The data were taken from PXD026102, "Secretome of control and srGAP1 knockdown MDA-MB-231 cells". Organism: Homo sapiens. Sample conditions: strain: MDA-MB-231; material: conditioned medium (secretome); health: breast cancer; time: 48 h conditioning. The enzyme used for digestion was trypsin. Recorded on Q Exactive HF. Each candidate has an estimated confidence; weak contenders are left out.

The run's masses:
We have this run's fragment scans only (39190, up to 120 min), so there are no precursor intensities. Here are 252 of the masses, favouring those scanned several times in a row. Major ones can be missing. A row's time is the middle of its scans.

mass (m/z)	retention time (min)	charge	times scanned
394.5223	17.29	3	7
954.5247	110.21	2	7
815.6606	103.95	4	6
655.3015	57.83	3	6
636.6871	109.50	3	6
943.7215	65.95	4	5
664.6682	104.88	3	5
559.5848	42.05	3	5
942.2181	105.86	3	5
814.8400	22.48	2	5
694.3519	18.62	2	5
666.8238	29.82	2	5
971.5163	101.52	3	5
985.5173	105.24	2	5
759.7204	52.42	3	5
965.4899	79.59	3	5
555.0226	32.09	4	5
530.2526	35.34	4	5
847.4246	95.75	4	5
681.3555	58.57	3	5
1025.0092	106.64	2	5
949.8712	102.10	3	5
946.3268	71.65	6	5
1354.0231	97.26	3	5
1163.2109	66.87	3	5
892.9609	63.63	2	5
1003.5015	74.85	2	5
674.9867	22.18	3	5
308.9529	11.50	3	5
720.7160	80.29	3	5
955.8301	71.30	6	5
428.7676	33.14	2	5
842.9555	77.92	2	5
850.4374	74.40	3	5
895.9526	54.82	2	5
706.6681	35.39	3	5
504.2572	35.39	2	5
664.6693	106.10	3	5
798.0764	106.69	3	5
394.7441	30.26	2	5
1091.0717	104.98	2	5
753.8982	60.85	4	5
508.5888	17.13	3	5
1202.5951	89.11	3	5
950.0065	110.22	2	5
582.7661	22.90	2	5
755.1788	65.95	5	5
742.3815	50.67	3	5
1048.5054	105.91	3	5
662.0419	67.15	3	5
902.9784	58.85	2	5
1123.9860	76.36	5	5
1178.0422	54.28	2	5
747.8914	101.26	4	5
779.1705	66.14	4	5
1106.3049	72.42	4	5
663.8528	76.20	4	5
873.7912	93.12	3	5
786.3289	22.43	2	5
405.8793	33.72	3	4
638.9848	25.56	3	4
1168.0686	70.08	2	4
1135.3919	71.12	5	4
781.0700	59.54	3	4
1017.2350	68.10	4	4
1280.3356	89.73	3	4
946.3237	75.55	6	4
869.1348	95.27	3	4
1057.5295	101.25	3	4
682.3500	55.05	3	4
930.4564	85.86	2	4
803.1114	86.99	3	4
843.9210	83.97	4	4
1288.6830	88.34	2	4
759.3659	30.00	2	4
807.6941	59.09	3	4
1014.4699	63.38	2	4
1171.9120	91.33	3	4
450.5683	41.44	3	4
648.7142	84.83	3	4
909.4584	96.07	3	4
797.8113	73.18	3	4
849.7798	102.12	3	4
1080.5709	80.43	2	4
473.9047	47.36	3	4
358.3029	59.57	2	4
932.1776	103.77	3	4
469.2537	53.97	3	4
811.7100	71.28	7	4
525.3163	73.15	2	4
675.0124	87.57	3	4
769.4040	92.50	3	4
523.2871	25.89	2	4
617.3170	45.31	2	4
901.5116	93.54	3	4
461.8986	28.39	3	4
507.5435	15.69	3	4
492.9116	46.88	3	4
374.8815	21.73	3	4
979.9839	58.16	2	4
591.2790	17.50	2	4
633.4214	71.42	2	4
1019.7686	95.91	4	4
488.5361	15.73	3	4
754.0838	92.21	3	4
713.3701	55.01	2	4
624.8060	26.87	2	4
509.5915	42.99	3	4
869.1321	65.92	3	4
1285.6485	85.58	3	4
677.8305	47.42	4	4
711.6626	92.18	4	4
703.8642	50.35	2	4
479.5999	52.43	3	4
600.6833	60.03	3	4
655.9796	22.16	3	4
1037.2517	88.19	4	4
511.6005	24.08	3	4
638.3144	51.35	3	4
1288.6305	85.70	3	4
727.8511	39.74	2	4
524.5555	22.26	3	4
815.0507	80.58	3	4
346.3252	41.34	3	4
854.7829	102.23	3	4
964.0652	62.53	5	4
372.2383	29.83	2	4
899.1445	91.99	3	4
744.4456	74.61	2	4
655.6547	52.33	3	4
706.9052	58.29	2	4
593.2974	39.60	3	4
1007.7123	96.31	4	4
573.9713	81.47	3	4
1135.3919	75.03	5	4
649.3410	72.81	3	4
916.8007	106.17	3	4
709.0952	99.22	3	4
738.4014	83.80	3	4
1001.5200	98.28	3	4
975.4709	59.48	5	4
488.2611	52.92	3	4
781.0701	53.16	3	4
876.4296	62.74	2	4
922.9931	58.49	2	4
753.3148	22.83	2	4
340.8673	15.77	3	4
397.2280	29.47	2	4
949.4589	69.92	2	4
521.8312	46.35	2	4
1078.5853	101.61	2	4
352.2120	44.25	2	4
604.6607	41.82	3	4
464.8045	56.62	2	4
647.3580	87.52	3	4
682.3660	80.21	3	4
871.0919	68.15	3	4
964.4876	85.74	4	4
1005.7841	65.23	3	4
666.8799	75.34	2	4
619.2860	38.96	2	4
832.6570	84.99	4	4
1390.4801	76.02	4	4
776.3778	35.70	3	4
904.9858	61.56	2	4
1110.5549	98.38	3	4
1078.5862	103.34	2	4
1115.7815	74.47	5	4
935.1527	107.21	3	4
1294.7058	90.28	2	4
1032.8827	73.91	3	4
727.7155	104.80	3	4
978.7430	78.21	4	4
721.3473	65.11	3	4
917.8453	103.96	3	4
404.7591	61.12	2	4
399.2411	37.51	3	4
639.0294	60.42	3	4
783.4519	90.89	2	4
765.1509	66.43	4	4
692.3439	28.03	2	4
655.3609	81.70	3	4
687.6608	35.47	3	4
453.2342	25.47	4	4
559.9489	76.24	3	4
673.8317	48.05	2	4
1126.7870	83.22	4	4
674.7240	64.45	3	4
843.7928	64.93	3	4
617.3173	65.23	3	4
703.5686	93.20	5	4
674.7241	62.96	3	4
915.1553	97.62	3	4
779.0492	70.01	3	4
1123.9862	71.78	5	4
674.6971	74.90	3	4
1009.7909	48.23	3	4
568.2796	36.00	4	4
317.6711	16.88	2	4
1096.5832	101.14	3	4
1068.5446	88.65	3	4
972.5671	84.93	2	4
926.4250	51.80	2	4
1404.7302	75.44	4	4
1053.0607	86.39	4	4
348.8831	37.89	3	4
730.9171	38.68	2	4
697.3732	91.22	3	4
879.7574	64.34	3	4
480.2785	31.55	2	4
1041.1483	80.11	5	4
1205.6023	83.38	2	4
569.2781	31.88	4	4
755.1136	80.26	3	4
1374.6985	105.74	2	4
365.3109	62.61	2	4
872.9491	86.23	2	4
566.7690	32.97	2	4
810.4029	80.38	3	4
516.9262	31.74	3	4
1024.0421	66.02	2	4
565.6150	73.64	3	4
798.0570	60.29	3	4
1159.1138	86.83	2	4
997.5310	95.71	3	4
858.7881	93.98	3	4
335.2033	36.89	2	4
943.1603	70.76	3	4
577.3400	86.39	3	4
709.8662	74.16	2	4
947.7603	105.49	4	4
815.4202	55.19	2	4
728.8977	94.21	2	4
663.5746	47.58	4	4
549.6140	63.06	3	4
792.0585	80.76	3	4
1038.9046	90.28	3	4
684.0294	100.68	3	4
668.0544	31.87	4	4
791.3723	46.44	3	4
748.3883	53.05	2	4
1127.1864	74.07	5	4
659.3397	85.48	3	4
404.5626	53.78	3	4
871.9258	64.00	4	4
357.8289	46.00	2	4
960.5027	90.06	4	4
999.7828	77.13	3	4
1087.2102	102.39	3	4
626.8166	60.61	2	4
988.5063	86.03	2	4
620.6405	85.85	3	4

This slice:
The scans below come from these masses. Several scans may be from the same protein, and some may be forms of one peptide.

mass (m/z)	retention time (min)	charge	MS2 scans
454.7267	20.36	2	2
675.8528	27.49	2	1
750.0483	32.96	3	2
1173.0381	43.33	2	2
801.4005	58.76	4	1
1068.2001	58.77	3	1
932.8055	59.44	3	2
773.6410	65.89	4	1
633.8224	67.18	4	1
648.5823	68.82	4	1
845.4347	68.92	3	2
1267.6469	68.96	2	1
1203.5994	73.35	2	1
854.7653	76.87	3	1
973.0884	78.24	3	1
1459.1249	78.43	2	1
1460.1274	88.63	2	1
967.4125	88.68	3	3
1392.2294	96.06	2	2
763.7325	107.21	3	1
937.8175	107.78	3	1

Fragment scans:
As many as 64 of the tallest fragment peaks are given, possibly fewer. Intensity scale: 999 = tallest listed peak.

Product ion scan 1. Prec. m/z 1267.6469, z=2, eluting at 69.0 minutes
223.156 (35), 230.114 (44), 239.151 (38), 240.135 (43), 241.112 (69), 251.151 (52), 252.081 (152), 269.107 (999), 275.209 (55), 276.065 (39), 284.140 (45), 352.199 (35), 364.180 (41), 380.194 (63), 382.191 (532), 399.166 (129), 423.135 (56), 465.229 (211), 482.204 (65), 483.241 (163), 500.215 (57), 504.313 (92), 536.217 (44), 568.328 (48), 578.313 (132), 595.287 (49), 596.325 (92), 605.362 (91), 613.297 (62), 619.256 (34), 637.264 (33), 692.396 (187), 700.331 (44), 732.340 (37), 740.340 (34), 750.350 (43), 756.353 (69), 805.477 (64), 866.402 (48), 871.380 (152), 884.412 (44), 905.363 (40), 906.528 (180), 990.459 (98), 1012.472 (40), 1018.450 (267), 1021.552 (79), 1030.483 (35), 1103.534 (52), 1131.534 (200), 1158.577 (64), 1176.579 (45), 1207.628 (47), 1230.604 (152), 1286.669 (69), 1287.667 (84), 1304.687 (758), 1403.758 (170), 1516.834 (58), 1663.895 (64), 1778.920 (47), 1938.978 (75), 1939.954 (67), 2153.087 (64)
Annotation:
y2 275.209
y4 504.313
y5 605.362
y6 692.396
y7 805.477
y8 906.528
y9 1021.552
y10 1207.628
y11 1304.687
y12 1403.758
y13 1516.834
y14 1663.895
y15 1778.920
y16 1938.978
y18 2153.087
b2 269.107
b3 382.191
b4 483.241
b5 596.325
b6 756.353
b7 871.380
b8 1018.450
b9 1131.534
b10 1230.604
y11-H2O 1286.669
y11-NH3 1287.667
b3-H2O 364.180
b4-H2O 465.229
b5-H2O 578.313
a2 241.112
a5 568.328
a8 990.459
a9 1103.534
internal HI-CO 223.156
internal TQ 230.114
internal HI 251.151
internal C(+57.02)D 276.065
internal PW 284.140
internal HIT 352.199
internal PWD 399.166
internal C(+57.02)DF 423.135
internal PWDT 500.215
internal LC(+57.02)DF 536.217
internal PWDTL 613.297
internal PWDTLS 700.331
Best hit: MHITLC(+57.02)DFIVPWDTLSTTQKK
ID confidence: 0.99
Protein: Metalloproteinase inhibitor 2 (TIMP2, P16035)

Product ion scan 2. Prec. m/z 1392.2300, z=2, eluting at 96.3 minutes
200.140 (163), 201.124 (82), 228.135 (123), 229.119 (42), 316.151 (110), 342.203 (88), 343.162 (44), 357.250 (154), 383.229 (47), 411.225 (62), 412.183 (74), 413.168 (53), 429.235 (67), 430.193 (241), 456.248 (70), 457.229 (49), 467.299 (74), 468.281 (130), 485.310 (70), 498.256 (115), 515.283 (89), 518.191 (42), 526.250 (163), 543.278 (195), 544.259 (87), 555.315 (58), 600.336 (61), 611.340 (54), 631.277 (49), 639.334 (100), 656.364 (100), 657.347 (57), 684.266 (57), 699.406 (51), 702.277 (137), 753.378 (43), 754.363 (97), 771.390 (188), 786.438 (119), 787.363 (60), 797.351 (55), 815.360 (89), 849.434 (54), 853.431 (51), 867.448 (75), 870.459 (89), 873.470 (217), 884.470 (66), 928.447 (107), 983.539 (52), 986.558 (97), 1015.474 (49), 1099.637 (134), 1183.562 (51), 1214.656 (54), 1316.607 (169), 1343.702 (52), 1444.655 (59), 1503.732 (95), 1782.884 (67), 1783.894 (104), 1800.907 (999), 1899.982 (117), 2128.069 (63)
Annotation:
y3 357.250
y4 485.310
y5 600.336
y6 699.406
y7 786.438
y8 873.470
y9 986.558
y10 1099.637
y11 1214.656
y12 1343.702
y13 1503.732
y16 1800.907
y17 1899.982
y19 2128.069
b2 228.135
b4 430.193
b5 543.278
b6 656.364
b7 771.390
b8 884.470
b9 983.539
y4-H2O 467.299
y4-NH3 468.281
y16-H2O 1782.884
y16-NH3 1783.894
b4-H2O 412.183
b4-NH3 413.168
b5-NH3 526.250
b6-NH3 639.334
b7-H2O 753.378
b7-NH3 754.363
b8-NH3 867.448
a2 200.140
a5 515.283
internal LS 201.124
internal DL 229.119
internal LSD 316.151
internal DLI 342.203
internal VDQ 343.162
internal LSDL 429.235
internal DLID 457.229
internal LC(+57.02)ED 518.191
internal PSLC(+57.02)ED 702.277
Best hit: NLSDLIDLVPSLC(+57.02)EDLLSSVDQPLK
ID confidence: 0.99
Protein: F-actin-capping protein subunit beta (CAPZB, P47756)

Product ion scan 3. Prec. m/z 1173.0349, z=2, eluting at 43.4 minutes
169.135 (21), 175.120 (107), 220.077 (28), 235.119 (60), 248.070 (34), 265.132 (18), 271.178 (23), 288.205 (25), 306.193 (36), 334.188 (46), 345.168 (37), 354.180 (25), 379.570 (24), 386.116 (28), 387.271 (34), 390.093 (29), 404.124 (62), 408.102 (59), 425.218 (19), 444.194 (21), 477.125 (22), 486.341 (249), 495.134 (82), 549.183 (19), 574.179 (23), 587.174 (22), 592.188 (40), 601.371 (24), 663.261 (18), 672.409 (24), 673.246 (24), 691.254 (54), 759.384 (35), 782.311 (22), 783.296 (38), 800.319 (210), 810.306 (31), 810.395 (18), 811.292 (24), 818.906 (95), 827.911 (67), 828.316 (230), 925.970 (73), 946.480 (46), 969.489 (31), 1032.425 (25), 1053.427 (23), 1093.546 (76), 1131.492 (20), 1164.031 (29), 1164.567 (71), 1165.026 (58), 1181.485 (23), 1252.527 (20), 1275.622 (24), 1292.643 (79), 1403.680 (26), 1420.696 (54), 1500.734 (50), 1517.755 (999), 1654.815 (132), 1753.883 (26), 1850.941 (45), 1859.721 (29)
Annotation:
y1 175.120
y2 288.205
y3 387.271
y4 486.341
y5 601.371
y6 672.409
y8 946.480
y9 1093.546
y11 1292.643
y12 1420.696
y13 1517.755
y13²⁺ 759.384
y14 1654.815
y14²⁺ 827.911
y15 1753.883
y16 1850.941
y16²⁺ 925.970
y17²⁺ 969.489
b2 248.070
b3 408.102
b4 495.134
b5 592.188
b6 691.254
b7 828.316
b9 1053.427
b10 1181.485
b11 1252.527
b16 1859.721
y2-NH3 271.178
y11-NH3 1275.622
y12-NH3 1403.680
y13-NH3 1500.734
y14-H2O²⁺ 818.906
b3-H2O 390.093
b4-H2O 477.125
b5-H2O 574.179
b6-H2O 673.246
b7-H2O 810.306
a2 220.077
a6 663.261
a7 800.319
precursor-H2O²⁺ 1164.031
internal HP 235.119
internal PVH 334.188
internal PQQ 354.180
internal PQQA 425.218
internal C(+57.02)SPV 444.194
Best hit: C(+57.02)SC(+57.02)SPVHPQQAFC(+57.02)NADVVIR
ID confidence: 0.99
Protein: Metalloproteinase inhibitor 2 (TIMP2, P16035)

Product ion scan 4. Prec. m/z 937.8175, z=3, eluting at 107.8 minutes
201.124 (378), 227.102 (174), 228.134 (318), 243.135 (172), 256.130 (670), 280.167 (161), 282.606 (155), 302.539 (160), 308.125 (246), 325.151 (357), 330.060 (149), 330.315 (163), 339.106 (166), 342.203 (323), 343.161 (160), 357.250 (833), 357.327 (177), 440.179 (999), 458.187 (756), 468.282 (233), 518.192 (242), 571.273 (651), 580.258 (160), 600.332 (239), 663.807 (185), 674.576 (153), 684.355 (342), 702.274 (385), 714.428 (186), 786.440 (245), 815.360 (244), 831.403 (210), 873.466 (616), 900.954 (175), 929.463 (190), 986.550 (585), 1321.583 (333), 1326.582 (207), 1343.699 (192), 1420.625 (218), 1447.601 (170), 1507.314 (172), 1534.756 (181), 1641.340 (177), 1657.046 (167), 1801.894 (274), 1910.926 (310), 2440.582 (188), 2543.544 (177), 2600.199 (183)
Against scan 2, this peptide measures about 27.99 Da heavier. Shared peaks include scan 2's y3, y5, y7, y8, y9 and y12. Moved by the same mass: scan 2's b4 to 458.187, b5 to 571.273, b6 to 684.355.
Annotation:
y3 357.250
y5 600.332
y7 786.440
y8 873.466
y9 986.550
y12 1343.699
y16²⁺ 900.954
b2 256.130
b3 343.161
b4 458.187
b5 571.273
b6 684.355
y4-NH3 468.282
b3-H2O 325.151
b4-H2O 440.179
a2 228.134
internal LS 201.124
internal DLI 342.203
internal LC(+57.02)ED 518.192
internal PSLC(+57.02)ED 702.274
Best hit: (+27.99)-NLSDLIDLVPSLC(+57.02)EDLLSSVDQPLK
ID confidence: 0.90
Protein: F-actin-capping protein subunit beta (CAPZB, P47756)

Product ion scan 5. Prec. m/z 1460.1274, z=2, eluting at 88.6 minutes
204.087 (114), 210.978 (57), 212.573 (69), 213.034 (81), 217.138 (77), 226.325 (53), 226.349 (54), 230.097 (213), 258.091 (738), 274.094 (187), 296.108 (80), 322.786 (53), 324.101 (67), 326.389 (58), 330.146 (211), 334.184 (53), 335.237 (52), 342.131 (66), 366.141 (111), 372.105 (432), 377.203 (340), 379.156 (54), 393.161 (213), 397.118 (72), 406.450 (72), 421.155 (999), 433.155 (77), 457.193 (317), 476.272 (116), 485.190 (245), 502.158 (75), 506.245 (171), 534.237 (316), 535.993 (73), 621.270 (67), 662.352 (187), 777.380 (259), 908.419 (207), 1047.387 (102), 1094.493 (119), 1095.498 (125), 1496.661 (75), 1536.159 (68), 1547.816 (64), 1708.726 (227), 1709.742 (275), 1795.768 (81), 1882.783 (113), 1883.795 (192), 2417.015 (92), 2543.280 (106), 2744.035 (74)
Annotation:
y3 377.203
y4 476.272
y5 662.352
y6 777.380
y7 908.419
y8 1094.493
y11 1496.661
y13 1708.726
y14 1795.768
y15 1882.783
b2 258.091
a2 230.097
internal PDE 342.131
internal PC(+57.02)Y 421.155
internal WMD 433.155
internal PDEC(+57.02) 502.158
internal IPC(+57.02)Y 534.237
internal PC(+57.02)YIS 621.270
y8 isotope 1095.498
y13 isotope 1709.742
y15 isotope 1883.795
Best hit: C(+57.02)PMIPC(+57.02)YISSPDEC(+57.02)LWMDWVTEK as its M+2 isotope
ID confidence: 0.99
Protein: Metalloproteinase inhibitor 2 (TIMP2, P16035)

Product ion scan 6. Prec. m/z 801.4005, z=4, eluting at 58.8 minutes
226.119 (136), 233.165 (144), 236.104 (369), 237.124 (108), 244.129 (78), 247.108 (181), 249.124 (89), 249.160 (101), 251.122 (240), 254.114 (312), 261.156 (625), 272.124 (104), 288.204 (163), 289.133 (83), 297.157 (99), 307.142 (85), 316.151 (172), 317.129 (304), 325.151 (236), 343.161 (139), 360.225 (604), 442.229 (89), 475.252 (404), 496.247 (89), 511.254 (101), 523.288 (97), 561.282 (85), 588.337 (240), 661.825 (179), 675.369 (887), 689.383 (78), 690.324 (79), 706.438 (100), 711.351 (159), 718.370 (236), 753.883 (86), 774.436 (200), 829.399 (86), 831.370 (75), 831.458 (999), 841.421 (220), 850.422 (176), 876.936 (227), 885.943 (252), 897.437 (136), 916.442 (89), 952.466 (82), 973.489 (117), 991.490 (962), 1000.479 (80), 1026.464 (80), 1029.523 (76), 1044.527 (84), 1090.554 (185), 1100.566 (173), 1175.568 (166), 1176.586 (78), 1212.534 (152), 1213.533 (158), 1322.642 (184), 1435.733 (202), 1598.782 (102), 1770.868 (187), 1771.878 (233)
Annotation:
y3 261.156
y4 360.225
y5 475.252
y6 588.337
y7 675.369
y8 774.436
y9 831.458
y10 991.490
y10²⁺ 496.247
y11 1090.554
b5 561.282
b6 690.324
b10 1175.568
b11 1322.642
b11²⁺ 661.825
b12 1435.733
b12²⁺ 718.370
b13 1598.782
b14²⁺ 850.422
b15 1770.868
b15²⁺ 885.943
b28³⁺ 1000.479
y3-NH3 244.129
y10-H2O 973.489
b9-NH3 1029.523
b14-H2O²⁺ 841.421
b15-H2O²⁺ 876.936
a2 251.122
internal PSS-H2O 254.114
internal PSS 272.124
internal SLD 316.151
internal VC(+57.02)G 317.129
internal APSS 343.161
internal PSSAV 442.229
b15 isotope 1771.878
Best hit: MFKGPEKDIEFIYTAPSSAVC(+57.02)GVSLDVGGK
ID confidence: 0.99
Protein: Metalloproteinase inhibitor 2 (TIMP2, P16035)

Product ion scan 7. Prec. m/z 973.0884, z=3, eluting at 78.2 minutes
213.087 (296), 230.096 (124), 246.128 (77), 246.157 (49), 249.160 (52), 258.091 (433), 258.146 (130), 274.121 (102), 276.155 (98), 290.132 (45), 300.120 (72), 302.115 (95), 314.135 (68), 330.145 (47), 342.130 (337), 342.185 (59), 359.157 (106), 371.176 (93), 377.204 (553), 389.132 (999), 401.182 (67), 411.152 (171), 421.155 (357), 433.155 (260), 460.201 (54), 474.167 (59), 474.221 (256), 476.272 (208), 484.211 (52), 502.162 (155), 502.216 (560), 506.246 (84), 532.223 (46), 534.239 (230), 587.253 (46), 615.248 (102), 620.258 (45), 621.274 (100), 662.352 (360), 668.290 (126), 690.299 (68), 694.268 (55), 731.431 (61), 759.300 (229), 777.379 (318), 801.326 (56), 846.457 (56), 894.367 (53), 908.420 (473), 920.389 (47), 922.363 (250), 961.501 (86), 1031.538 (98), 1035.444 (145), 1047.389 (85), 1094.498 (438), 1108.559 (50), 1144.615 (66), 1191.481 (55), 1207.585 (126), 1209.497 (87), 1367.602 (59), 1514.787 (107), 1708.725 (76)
Annotation:
y2 276.155
y3 377.204
y4 476.272
y5 662.352
y6 777.379
y7 908.420
y8 1094.498
y9 1207.585
y10 1367.602
y13 1708.725
b2 258.091
b3 389.132
b4 502.216
b6 759.300
b7 922.363
b8 1035.444
y2-H2O 258.146
b4-H2O 484.211
a2 230.096
a4 474.221
a7 894.367
internal PD 213.087
internal C(+57.02)L-CO 246.128
internal C(+57.02)L 274.121
internal SPD 300.120
internal DW 302.115
internal PDE 342.130
internal PMI 342.185
internal IPC(+57.02) 371.176
internal DWV 401.182
internal PC(+57.02)Y 421.155
internal WMD 433.155
internal C(+57.02)LW 460.201
internal PDEC(+57.02) 502.162
internal MDWV 532.223
internal IPC(+57.02)Y 534.239
internal PDEC(+57.02)L 615.248
internal PC(+57.02)YIS 621.274
internal PDEC(+57.02)LW 801.326
Best hit: C(+57.02)PMIPC(+57.02)YISSPDEC(+57.02)LWMDWVTEK
ID confidence: 0.99
Protein: Metalloproteinase inhibitor 2 (TIMP2, P16035)

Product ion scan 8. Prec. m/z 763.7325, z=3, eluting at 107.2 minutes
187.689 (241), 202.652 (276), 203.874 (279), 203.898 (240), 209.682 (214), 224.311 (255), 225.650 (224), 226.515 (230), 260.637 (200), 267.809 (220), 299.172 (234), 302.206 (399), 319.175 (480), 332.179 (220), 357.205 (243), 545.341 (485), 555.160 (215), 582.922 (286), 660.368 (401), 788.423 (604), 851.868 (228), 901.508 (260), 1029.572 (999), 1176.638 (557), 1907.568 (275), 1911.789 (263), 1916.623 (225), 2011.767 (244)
Annotation:
y3 319.175
y5 545.341
y6 660.368
y7 788.423
y8 901.508
y10 1029.572
y11 1176.638
internal LGGA 299.172
Best hit: ANC(+57.02)VAWLGGAIFGALQDILGSR
ID confidence: 0.90
Protein: Actin-related protein 10 (ACTR10, Q9NZ32)

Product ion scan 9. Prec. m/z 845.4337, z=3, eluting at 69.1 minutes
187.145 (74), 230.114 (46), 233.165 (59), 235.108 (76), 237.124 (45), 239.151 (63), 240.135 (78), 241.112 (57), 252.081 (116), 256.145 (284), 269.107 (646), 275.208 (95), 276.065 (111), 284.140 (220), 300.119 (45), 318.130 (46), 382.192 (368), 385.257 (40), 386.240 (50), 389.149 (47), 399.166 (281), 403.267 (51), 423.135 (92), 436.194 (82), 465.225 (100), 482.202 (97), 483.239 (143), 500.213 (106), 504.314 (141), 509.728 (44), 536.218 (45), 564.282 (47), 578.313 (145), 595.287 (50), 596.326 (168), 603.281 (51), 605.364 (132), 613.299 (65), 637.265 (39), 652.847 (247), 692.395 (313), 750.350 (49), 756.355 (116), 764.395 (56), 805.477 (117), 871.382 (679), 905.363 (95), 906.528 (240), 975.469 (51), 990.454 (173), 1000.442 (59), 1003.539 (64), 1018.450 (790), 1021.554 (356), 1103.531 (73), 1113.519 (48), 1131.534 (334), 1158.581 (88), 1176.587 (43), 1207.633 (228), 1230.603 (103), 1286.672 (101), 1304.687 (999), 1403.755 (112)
The same neutral mass as scan 1, at another charge and at about the same time. Recurring here: that scan's y5, y6, y7, y8, y9, y10, y11 and y12.
Annotation:
y2 275.208
y3 403.267
y4 504.314
y5 605.364
y6 692.395
y7 805.477
y8 906.528
y9 1021.554
y10 1207.633
y11 1304.687
y11²⁺ 652.847
y12 1403.755
b2 269.107
b3 382.192
b4 483.239
b5 596.326
b6 756.355
b7 871.382
b7²⁺ 436.194
b8 1018.450
b8²⁺ 509.728
b9 1131.534
b10 1230.603
y3-H2O 385.257
y3-NH3 386.240
y9-H2O 1003.539
y11-H2O 1286.672
b4-H2O 465.225
b5-H2O 578.313
b8-H2O 1000.442
b9-H2O 1113.519
a2 241.112
a8 990.454
internal TQ 230.114
internal PW-CO 256.145
internal C(+57.02)D 276.065
internal PW 284.140
internal LC(+57.02)D 389.149
internal PWD 399.166
internal C(+57.02)DF 423.135
internal PWDT 500.213
internal LC(+57.02)DF 536.218
internal PWDTL 613.299
Best hit: MHITLC(+57.02)DFIVPWDTLSTTQKK
ID confidence: 0.99
Protein: Metalloproteinase inhibitor 2 (TIMP2, P16035)

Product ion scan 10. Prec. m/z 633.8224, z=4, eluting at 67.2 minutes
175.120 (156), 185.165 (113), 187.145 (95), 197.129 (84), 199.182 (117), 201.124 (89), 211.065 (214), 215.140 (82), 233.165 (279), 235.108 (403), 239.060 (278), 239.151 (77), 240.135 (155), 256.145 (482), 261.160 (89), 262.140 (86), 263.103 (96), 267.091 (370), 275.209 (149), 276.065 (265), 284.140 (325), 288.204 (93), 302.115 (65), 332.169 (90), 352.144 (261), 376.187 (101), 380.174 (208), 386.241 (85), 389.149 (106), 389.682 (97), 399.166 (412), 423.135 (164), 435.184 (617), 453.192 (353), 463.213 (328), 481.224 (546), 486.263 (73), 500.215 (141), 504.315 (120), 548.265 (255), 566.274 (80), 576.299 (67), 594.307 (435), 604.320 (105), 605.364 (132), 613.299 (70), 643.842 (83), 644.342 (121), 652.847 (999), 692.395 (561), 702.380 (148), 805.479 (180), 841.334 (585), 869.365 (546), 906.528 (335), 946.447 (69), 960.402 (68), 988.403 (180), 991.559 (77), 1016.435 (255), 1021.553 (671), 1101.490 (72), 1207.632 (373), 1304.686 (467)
Annotation:
y2 275.209
y4 504.315
y5 605.364
y6 692.395
y7 805.479
y8 906.528
y9 1021.553
y10 1207.632
y10²⁺ 604.320
y11 1304.686
y11²⁺ 652.847
y12²⁺ 702.380
b4 481.224
b5 594.307
b7 869.365
b7²⁺ 435.184
b8 1016.435
y3-NH3 386.241
y11-H2O²⁺ 643.842
b2-H2O 267.091
b3-H2O 380.174
b4-H2O 463.213
b5-H2O 576.299
internal TL-CO 187.145
internal IT(-18.01) 197.129
internal LS 201.124
internal TL 215.140
internal FI-CO 233.165
internal DF-CO 235.108
internal PW-CO 256.145
internal FI 261.160
internal DF 263.103
internal C(+57.02)D 276.065
internal PW 284.140
internal WD 302.115
internal DFI 376.187
internal LC(+57.02)D 389.149
internal PWD 399.166
internal C(+57.02)DF 423.135
internal PWDT 500.215
internal PWDTL 613.299
y11-H2O²⁺ isotope 644.342
Best hit: M(+15.99)HIT(-18.01)LC(+57.02)DFIVPWDTLSTTQKK
ID confidence: 0.35
Protein: Metalloproteinase inhibitor 2 (TIMP2, P16035), if the peptide is right

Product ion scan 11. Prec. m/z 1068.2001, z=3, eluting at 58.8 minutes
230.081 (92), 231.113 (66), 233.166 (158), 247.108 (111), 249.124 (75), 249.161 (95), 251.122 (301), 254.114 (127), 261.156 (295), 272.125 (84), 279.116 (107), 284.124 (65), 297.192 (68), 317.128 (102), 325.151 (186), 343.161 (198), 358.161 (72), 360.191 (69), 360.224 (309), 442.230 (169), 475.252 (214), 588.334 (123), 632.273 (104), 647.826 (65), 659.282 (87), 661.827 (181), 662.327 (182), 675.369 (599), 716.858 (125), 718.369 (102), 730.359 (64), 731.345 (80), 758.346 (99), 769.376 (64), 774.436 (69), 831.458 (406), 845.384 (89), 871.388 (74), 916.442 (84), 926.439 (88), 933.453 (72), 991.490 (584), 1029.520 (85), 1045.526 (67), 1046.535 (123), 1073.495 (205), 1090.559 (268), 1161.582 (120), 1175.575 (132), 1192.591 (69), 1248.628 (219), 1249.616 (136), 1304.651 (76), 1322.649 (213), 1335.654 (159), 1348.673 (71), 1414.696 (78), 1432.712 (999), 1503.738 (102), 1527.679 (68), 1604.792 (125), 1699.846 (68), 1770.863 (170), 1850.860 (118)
Same neutral mass as scan 6, in a different charge state and at about the same time. The peaks in common include that scan's y4, y5, y6, y7, y8, y9, y10 and y11.
Annotation:
y3 261.156
y4 360.224
y5 475.252
y6 588.334
y7 675.369
y8 774.436
y9 831.458
y10 991.490
y11 1090.559
y13 1248.628
y14 1335.654
y15 1432.712
y15²⁺ 716.858
y16 1503.738
y17 1604.792
b2 279.116
b8 933.453
b9 1046.535
b10 1175.575
b11 1322.649
b11²⁺ 661.827
b12²⁺ 718.369
b14 1699.846
b15 1770.863
y15-H2O 1414.696
a2 251.122
internal PSS-H2O 254.114
internal PSS 272.125
internal GPE 284.124
internal VC(+57.02)G 317.128
internal APSS 343.161
internal DIE 358.161
internal PSSAV 442.230
b11²⁺ isotope 662.327
Best hit: MFKGPEKDIEFIYTAPSSAVC(+57.02)GVSLDVGGK
ID confidence: 0.99
Protein: Metalloproteinase inhibitor 2 (TIMP2, P16035)

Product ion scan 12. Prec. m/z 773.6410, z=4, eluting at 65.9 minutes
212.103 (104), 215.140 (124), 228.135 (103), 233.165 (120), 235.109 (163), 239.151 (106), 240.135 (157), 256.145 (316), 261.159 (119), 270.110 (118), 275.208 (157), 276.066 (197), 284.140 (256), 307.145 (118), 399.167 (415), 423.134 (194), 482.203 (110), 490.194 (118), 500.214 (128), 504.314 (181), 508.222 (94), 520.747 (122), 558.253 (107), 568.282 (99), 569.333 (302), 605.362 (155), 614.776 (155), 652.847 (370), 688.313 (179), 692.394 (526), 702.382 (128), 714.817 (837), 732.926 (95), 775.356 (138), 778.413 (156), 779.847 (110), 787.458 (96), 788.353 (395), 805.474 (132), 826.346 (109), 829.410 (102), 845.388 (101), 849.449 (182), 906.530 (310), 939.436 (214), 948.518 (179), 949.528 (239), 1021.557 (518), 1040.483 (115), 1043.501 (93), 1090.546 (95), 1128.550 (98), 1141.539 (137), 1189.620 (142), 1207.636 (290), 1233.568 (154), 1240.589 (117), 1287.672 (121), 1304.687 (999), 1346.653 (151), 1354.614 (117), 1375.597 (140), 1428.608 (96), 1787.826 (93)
Compared with scan 9, the neutral mass is about 557.26 Da heavier. Recurring here: scan 9's y5, y6, y7, y8, y9, y10, y11 and y11²⁺. Shifted by that mass, divided by the ion's charge: scan 9's b2 to 826.346 (b8 here), b3 to 939.436 (b9 here), b4 to 1040.483 (b10 here), b7²⁺ to 714.817 (b13²⁺ here), b8²⁺ to 788.353 (b14²⁺ here).
Annotation:
y2 275.208
y4 504.314
y5 605.362
y6 692.394
y7 805.474
y8 906.530
y9 1021.557
y10 1207.636
y11 1304.687
y11²⁺ 652.847
y12²⁺ 702.382
b6 558.253
b8 826.346
b9 939.436
b10 1040.483
b10²⁺ 520.747
b13²⁺ 714.817
b14²⁺ 788.353
y10-H2O 1189.620
y11-NH3 1287.672
b11-H2O²⁺ 568.282
internal IT 215.140
internal FI-CO 233.165
internal PW-CO 256.145
internal FI 261.159
internal C(+57.02)D 276.066
internal PW 284.140
internal PWD 399.167
internal C(+57.02)DF 423.134
internal TLC(+57.02)D 490.194
internal PWDT 500.214
Best hit: AEGDGKMHITLC(+57.02)DFIVPWDTLSTTQKK
ID confidence: 0.99
Protein: Metalloproteinase inhibitor 2 (TIMP2, P16035)

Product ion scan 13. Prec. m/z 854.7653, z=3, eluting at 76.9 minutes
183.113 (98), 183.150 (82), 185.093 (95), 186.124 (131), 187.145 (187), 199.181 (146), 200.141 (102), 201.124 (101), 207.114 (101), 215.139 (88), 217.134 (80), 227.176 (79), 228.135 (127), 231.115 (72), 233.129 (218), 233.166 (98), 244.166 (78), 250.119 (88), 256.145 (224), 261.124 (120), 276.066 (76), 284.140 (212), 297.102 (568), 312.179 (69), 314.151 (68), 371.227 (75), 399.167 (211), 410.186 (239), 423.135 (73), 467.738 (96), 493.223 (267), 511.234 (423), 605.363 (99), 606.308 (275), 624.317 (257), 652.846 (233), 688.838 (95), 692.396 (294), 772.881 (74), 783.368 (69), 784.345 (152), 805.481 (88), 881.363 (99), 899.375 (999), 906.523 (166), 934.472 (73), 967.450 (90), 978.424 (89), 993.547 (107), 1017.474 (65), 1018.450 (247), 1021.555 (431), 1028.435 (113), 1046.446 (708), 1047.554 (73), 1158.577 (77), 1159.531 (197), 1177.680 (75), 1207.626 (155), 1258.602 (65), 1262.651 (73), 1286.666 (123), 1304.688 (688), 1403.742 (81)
Relative to scan 9, the neutral mass is about 27.99 Da heavier. The peaks in common include that scan's y6, y7, y8, y9, y10, y11, y11²⁺ and y12. Moved by the same mass: scan 9's b2 to 297.102, b3 to 410.186, b4 to 511.234, b5 to 624.317, b6 to 784.345.
Annotation:
y5 605.363
y6 692.396
y7 805.481
y8 906.523
y9 1021.555
y10 1207.626
y11 1304.688
y11²⁺ 652.846
y12 1403.742
b2 297.102
b3 410.186
b4 511.234
b5 624.317
b6 784.345
b7 899.375
b8 1046.446
b9 1159.531
b10 1258.602
y11-H2O 1286.666
b4-H2O 493.223
b5-H2O 606.308
b7-H2O 881.363
b8-H2O 1028.435
a8 1018.450
internal LS-H2O 183.113
internal IT-CO 187.145
internal LS 201.124
internal IT 215.139
internal PW-CO 256.145
internal C(+57.02)D 276.066
internal PW 284.140
internal PWD 399.167
internal C(+57.02)DF 423.135
Best hit: (+27.99)-MHITLC(+57.02)DFIVPWDTLSTTQKK
ID confidence: 0.90
Protein: Metalloproteinase inhibitor 2 (TIMP2, P16035)

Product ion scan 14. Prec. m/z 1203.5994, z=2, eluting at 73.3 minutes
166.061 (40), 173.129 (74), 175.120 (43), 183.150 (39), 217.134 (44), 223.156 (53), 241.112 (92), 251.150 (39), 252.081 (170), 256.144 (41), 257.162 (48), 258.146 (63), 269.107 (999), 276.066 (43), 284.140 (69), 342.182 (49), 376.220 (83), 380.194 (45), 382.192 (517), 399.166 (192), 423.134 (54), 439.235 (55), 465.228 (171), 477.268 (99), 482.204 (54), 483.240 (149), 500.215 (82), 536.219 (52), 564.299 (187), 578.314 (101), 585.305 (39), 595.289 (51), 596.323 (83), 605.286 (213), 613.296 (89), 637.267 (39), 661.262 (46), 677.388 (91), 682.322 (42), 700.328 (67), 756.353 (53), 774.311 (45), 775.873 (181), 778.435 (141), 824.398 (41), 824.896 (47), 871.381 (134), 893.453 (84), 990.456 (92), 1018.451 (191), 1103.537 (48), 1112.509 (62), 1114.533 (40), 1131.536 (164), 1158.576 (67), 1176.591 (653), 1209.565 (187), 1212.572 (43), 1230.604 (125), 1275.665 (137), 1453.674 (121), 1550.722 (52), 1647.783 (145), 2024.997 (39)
Compared with scan 1, the neutral mass is about 128.09 Da lighter. Recurring here: scan 1's b3, b4, b5, b6, b7, b8, b9 and b10. Shifted by that mass: that scan's y4 to 376.220 (y3 here), y5 to 477.268 (y4 here), y6 to 564.299 (y5 here), y7 to 677.388 (y6 here), y8 to 778.435 (y7 here).
Annotation:
y3 376.220
y4 477.268
y5 564.299
y6 677.388
y7 778.435
y8 893.453
y10 1176.591
y11 1275.665
y17 2024.997
b2 269.107
b3 382.192
b4 483.240
b5 596.323
b6 756.353
b7 871.381
b8 1018.451
b9 1131.536
b10 1230.604
y2-H2O 257.162
y2-NH3 258.146
y10-H2O 1158.576
b4-H2O 465.228
b5-H2O 578.314
a2 241.112
a8 990.456
a9 1103.537
internal HI-CO 223.156
internal HI 251.150
internal PW-CO 256.144
internal C(+57.02)D 276.066
internal PW 284.140
internal PWD 399.166
internal C(+57.02)DF 423.134
internal PWDT 500.215
internal LC(+57.02)DF 536.219
internal PWDTL 613.296
internal PWDTLS 700.328
Best hit: MHITLC(+57.02)DFIVPWDTLSTTQK
ID confidence: 0.99
Protein: Metalloproteinase inhibitor 2 (TIMP2, P16035)

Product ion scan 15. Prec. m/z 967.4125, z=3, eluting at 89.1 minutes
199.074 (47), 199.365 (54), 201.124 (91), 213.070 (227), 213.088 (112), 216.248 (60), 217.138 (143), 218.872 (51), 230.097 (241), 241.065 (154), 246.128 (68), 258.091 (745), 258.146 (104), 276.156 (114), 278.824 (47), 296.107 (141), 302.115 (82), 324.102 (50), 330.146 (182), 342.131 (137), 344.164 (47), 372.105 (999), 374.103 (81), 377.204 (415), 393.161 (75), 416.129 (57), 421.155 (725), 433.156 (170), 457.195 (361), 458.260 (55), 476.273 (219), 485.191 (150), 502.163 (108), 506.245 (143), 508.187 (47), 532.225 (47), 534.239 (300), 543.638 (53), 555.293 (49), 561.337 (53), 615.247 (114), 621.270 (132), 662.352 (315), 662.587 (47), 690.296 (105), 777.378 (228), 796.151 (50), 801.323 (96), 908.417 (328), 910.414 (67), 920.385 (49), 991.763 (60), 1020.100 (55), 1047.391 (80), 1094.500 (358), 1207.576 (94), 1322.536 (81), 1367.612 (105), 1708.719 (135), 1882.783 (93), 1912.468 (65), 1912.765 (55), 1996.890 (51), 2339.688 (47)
Compared with scan 7, this peptide measures about 17.03 Da lighter. The peaks in common include scan 7's y4, y5, y6, y7, y8, y9, y10 and y13. Shifted by that mass: that scan's b2 to 241.065, b3 to 372.105, b4 to 485.191.
Annotation:
y2 276.156
y3 377.204
y4 476.273
y5 662.352
y6 777.378
y7 908.417
y8 1094.500
y9 1207.576
y10 1367.612
y13 1708.719
y15 1882.783
b2 241.065
b3 372.105
b4 485.191
y2-H2O 258.146
y4-H2O 458.260
a2 213.070
a4 457.195
internal IS 201.124
internal PD 213.088
internal PC(+57.02)-CO 230.097
internal PC(+57.02) 258.091
internal C(+57.02)Y-CO 296.107
internal DW 302.115
internal C(+57.02)Y 324.102
internal PDE 342.131
internal PC(+57.02)Y 421.155
internal WMD 433.156
internal PDEC(+57.02) 502.163
internal MDWV 532.225
internal IPC(+57.02)Y 534.239
internal PDEC(+57.02)L 615.247
internal PC(+57.02)YIS 621.270
internal PDEC(+57.02)LW 801.323
Best hit: C(+39.99)PMIPC(+57.02)YISSPDEC(+57.02)LWMDWVTEK
ID confidence: 0.75
Protein: Metalloproteinase inhibitor 2 (TIMP2, P16035), if the peptide is right

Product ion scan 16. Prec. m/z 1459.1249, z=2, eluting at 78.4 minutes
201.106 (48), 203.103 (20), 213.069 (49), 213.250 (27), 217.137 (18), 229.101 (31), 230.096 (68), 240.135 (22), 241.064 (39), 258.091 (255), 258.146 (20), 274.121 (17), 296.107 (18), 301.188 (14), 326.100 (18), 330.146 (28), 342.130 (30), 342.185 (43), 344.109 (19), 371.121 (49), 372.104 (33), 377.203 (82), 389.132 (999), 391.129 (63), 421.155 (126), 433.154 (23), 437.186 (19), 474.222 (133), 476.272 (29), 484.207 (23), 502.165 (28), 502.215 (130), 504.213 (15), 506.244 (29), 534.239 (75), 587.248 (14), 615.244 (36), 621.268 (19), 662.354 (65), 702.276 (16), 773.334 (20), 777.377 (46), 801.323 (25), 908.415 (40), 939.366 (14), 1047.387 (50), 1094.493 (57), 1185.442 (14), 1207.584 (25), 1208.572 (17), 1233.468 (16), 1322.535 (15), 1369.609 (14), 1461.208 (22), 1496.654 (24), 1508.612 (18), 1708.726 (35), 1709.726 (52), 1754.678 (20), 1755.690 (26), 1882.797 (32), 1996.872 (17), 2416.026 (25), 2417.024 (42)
Same neutral mass as scan 7, at another charge and at about the same time. The peaks in common include that scan's y3, y4, y5, y6, y7, y8, y9 and y13.
Annotation:
y3 377.203
y4 476.272
y5 662.354
y6 777.377
y7 908.415
y8 1094.493
y9 1207.584
y11 1496.654
y13 1708.726
y15 1882.797
y19 2416.026
b2 258.091
b3 389.132
b4 502.215
y2-H2O 258.146
b3-H2O 371.121
b4-H2O 484.207
a2 230.096
a4 474.222
internal PM-CO 201.106
internal PM 229.101
internal C(+57.02)L 274.121
internal PDE 342.130
internal PMI 342.185
internal PC(+57.02)Y 421.155
internal WMD 433.154
internal C(+57.02)YI 437.186
internal IPC(+57.02)Y 534.239
internal PDEC(+57.02)L 615.244
internal PC(+57.02)YIS 621.268
internal PDEC(+57.02)LW 801.323
y13 isotope 1709.726
y19 isotope 2417.024
Best hit: C(+57.02)PMIPC(+57.02)YISSPDEC(+57.02)LWMDWVTEK
ID confidence: 0.99
Protein: Metalloproteinase inhibitor 2 (TIMP2, P16035)

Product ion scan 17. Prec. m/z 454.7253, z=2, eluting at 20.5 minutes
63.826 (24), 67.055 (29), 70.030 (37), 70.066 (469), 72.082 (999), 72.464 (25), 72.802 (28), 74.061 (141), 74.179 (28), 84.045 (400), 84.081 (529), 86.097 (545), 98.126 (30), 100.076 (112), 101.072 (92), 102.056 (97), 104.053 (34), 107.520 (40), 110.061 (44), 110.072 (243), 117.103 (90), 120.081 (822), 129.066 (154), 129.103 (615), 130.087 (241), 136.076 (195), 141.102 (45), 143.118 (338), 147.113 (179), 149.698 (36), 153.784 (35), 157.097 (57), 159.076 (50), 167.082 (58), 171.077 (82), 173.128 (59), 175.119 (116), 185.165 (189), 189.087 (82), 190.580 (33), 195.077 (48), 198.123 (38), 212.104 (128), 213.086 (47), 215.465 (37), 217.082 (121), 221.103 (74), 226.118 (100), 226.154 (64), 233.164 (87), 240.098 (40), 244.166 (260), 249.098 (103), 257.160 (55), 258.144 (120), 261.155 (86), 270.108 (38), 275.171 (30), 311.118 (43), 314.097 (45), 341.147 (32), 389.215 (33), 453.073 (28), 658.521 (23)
Annotation: none
Best hit: no peptide assigned

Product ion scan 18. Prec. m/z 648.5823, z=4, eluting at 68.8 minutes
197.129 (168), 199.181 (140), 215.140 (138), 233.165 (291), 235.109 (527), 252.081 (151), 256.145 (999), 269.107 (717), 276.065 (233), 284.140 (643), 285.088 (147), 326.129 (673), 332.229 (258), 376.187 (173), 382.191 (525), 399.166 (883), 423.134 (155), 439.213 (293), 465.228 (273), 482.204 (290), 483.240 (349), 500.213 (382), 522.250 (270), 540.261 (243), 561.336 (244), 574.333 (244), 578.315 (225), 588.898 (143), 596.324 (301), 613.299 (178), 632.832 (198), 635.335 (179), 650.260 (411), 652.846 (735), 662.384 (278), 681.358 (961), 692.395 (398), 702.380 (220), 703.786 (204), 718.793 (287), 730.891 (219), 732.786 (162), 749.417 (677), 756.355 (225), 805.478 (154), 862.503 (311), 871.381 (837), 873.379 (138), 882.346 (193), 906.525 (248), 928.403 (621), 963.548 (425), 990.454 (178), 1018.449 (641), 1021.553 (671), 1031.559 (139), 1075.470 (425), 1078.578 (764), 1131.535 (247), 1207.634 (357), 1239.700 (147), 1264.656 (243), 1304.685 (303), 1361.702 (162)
Annotation: none
Best hit: not identified

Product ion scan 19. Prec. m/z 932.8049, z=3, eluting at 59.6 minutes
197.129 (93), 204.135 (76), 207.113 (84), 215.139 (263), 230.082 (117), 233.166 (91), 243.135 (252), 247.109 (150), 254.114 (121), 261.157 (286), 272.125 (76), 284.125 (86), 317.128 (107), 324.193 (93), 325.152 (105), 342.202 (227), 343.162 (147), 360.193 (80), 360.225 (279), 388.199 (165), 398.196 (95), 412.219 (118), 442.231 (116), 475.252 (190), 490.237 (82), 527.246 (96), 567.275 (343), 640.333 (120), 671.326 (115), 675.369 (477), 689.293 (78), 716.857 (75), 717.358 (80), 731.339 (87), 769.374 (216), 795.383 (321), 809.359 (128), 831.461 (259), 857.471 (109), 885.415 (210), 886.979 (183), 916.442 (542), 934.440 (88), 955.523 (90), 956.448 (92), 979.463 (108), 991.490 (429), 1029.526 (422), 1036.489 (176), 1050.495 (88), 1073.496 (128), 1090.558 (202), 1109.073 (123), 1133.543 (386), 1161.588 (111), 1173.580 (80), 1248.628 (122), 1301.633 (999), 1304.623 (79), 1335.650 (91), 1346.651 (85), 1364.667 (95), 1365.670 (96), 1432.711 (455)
Against scan 6, this peptide measures about 406.18 Da lighter. The peaks in common include scan 6's y3, y4, y5, y7, y9, y10 and y11. Moved by the same mass: scan 6's b10 to 769.374 (b7 here), b11 to 916.442 (b8 here), b15 to 1364.667 (b12 here).
Annotation:
y2 204.135
y3 261.157
y4 360.225
y5 475.252
y7 675.369
y9 831.461
y10 991.490
y11 1090.558
y12 1161.588
y13 1248.628
y14 1335.650
y15 1432.711
y15²⁺ 716.857
b3 284.125
b4 412.219
b5 527.246
b6 640.333
b7 769.374
b8 916.442
b9 1029.526
b12 1364.667
internal IE-CO 215.139
internal IE 243.135
internal PSS-H2O 254.114
internal PSS 272.125
internal VC(+57.02)G 317.128
internal APSS 343.162
internal PSSAV 442.231
y15²⁺ isotope 717.358
b12 isotope 1365.670
Best hit: GPEKDIEFIYTAPSSAVC(+57.02)GVSLDVGGK
ID confidence: 0.99
Protein: Metalloproteinase inhibitor 2 (TIMP2, P16035)

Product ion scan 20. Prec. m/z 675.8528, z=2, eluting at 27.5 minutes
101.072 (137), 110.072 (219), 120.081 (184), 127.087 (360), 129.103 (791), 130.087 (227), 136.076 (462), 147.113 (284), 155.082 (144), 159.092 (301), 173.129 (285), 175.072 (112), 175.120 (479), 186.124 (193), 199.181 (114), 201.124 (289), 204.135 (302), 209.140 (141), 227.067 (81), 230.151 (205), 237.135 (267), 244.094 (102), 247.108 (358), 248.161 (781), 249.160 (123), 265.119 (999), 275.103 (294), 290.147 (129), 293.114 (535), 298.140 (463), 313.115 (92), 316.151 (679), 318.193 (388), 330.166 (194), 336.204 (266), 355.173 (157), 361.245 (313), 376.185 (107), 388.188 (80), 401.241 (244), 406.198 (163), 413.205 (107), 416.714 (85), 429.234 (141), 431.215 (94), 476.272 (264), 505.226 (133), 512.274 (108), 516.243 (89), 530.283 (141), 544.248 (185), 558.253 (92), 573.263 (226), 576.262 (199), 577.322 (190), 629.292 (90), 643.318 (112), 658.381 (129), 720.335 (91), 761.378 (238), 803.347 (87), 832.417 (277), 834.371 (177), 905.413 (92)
Annotation:
y1 147.113
y2 204.135
y4 376.185
y5 505.226
y6 576.262
y8 761.378
y9 832.417
y9²⁺ 416.714
b2 293.114
b3 406.198
y1-H2O 129.103
y1-NH3 130.087
y2-H2O 186.124
y6-H2O 558.253
b2-H2O 275.103
b3-H2O 388.188
a2 265.119
Imm-Y 136.076
Best hit: EYLIAGKAEGDGK
ID confidence: 0.99
Protein: Metalloproteinase inhibitor 2 (TIMP2, P16035)
Further peaks fit a co-eluting peptide: DSQDAGGFGPEDR [z=2] - y1 175.120, y2 290.147, y4 516.243, y5 573.263, y6 720.335, y8 834.371, y9 905.413

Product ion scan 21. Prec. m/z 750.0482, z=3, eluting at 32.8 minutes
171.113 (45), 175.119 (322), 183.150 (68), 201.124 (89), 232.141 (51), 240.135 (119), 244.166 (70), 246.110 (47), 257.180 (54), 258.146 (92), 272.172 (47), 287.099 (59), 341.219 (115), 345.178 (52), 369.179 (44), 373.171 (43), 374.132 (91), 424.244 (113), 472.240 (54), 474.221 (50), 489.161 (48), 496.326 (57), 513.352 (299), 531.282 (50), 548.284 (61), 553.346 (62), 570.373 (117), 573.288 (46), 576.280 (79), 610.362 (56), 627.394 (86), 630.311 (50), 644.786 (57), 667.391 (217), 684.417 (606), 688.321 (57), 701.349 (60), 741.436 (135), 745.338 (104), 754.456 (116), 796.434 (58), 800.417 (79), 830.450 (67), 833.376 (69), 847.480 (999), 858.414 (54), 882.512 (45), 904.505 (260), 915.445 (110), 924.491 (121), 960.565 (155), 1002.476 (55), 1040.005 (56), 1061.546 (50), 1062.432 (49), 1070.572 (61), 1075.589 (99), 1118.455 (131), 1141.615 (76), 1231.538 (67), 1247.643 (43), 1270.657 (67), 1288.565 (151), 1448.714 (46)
Annotation:
y1 175.119
y4 513.352
y4²⁺ 257.180
y5 627.394
y6 684.417
y7 847.480
y7²⁺ 424.244
y8 960.565
y9 1075.589
y13 1448.714
b2 171.113
b3 258.146
b6 701.349
b7 800.417
b8 915.445
b9 1002.476
b12 1288.565
b12²⁺ 644.786
y4-NH3 496.326
y5-NH3 610.362
y6-NH3 667.391
y7-NH3 830.450
b3-H2O 240.135
b4-H2O 369.179
internal GND 287.099
internal DSGN 374.132
Best hit: AVSEK(+57.02)EVDSGNDIYGNPIKR
ID confidence: 0.35
Other candidates: AVSEKE(+57.02)VDSGNDIYGNPIKR, probability 0.30; AVSE(+57.02)KEVDSGNDIYGNPIKR, probability 0.10
These differ only in where the modification sits.
Protein: Metalloproteinase inhibitor 2 (TIMP2, P16035), if the peptide is right

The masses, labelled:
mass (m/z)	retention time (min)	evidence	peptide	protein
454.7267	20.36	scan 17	unknown	-
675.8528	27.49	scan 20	EYLIAGKAEGDGK	TIMP2
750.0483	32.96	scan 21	AVSEK(+57.02)EVDSGNDIYGNPIKR (only a guess)	TIMP2, if the peptide is right
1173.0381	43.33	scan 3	C(+57.02)SC(+57.02)SPVHPQQAFC(+57.02)NADVVIR	TIMP2
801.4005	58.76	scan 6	MFKGPEKDIEFIYTAPSSAVC(+57.02)GVSLDVGGK	TIMP2
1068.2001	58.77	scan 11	MFKGPEKDIEFIYTAPSSAVC(+57.02)GVSLDVGGK	TIMP2
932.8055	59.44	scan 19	GPEKDIEFIYTAPSSAVC(+57.02)GVSLDVGGK	TIMP2
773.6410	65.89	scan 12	AEGDGKMHITLC(+57.02)DFIVPWDTLSTTQKK	TIMP2
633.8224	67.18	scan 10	M(+15.99)HIT(-18.01)LC(+57.02)DFIVPWDTLSTTQKK (only a guess)	TIMP2, if the peptide is right
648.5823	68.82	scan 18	unknown	-
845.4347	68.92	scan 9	MHITLC(+57.02)DFIVPWDTLSTTQKK	TIMP2
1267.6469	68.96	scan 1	MHITLC(+57.02)DFIVPWDTLSTTQKK	TIMP2
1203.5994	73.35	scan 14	MHITLC(+57.02)DFIVPWDTLSTTQK	TIMP2
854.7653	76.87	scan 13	(+27.99)-MHITLC(+57.02)DFIVPWDTLSTTQKK	TIMP2
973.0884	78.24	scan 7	C(+57.02)PMIPC(+57.02)YISSPDEC(+57.02)LWMDWVTEK	TIMP2
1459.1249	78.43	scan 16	C(+57.02)PMIPC(+57.02)YISSPDEC(+57.02)LWMDWVTEK	TIMP2
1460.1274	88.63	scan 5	C(+57.02)PMIPC(+57.02)YISSPDEC(+57.02)LWMDWVTEK as its M+2 isotope	TIMP2
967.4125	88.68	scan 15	C(+39.99)PMIPC(+57.02)YISSPDEC(+57.02)LWMDWVTEK (uncertain)	TIMP2, if the peptide is right
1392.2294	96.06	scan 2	NLSDLIDLVPSLC(+57.02)EDLLSSVDQPLK	CAPZB
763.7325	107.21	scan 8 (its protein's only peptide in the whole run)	ANC(+57.02)VAWLGGAIFGALQDILGSR	ACTR10 (rests on one peptide)
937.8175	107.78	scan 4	(+27.99)-NLSDLIDLVPSLC(+57.02)EDLLSSVDQPLK	CAPZB

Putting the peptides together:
- Scans 1, 3, 5, 6, 7, 9, 11, 12, 13, 14, 16, 19 and 20: 8 peptides of Metalloproteinase inhibitor 2 (TIMP2, P16035). These scans cover residues 27-46, 78-107, 109-142 and 159-181 of its 220 residues. Scans 10, 15 and 21 may belong here too.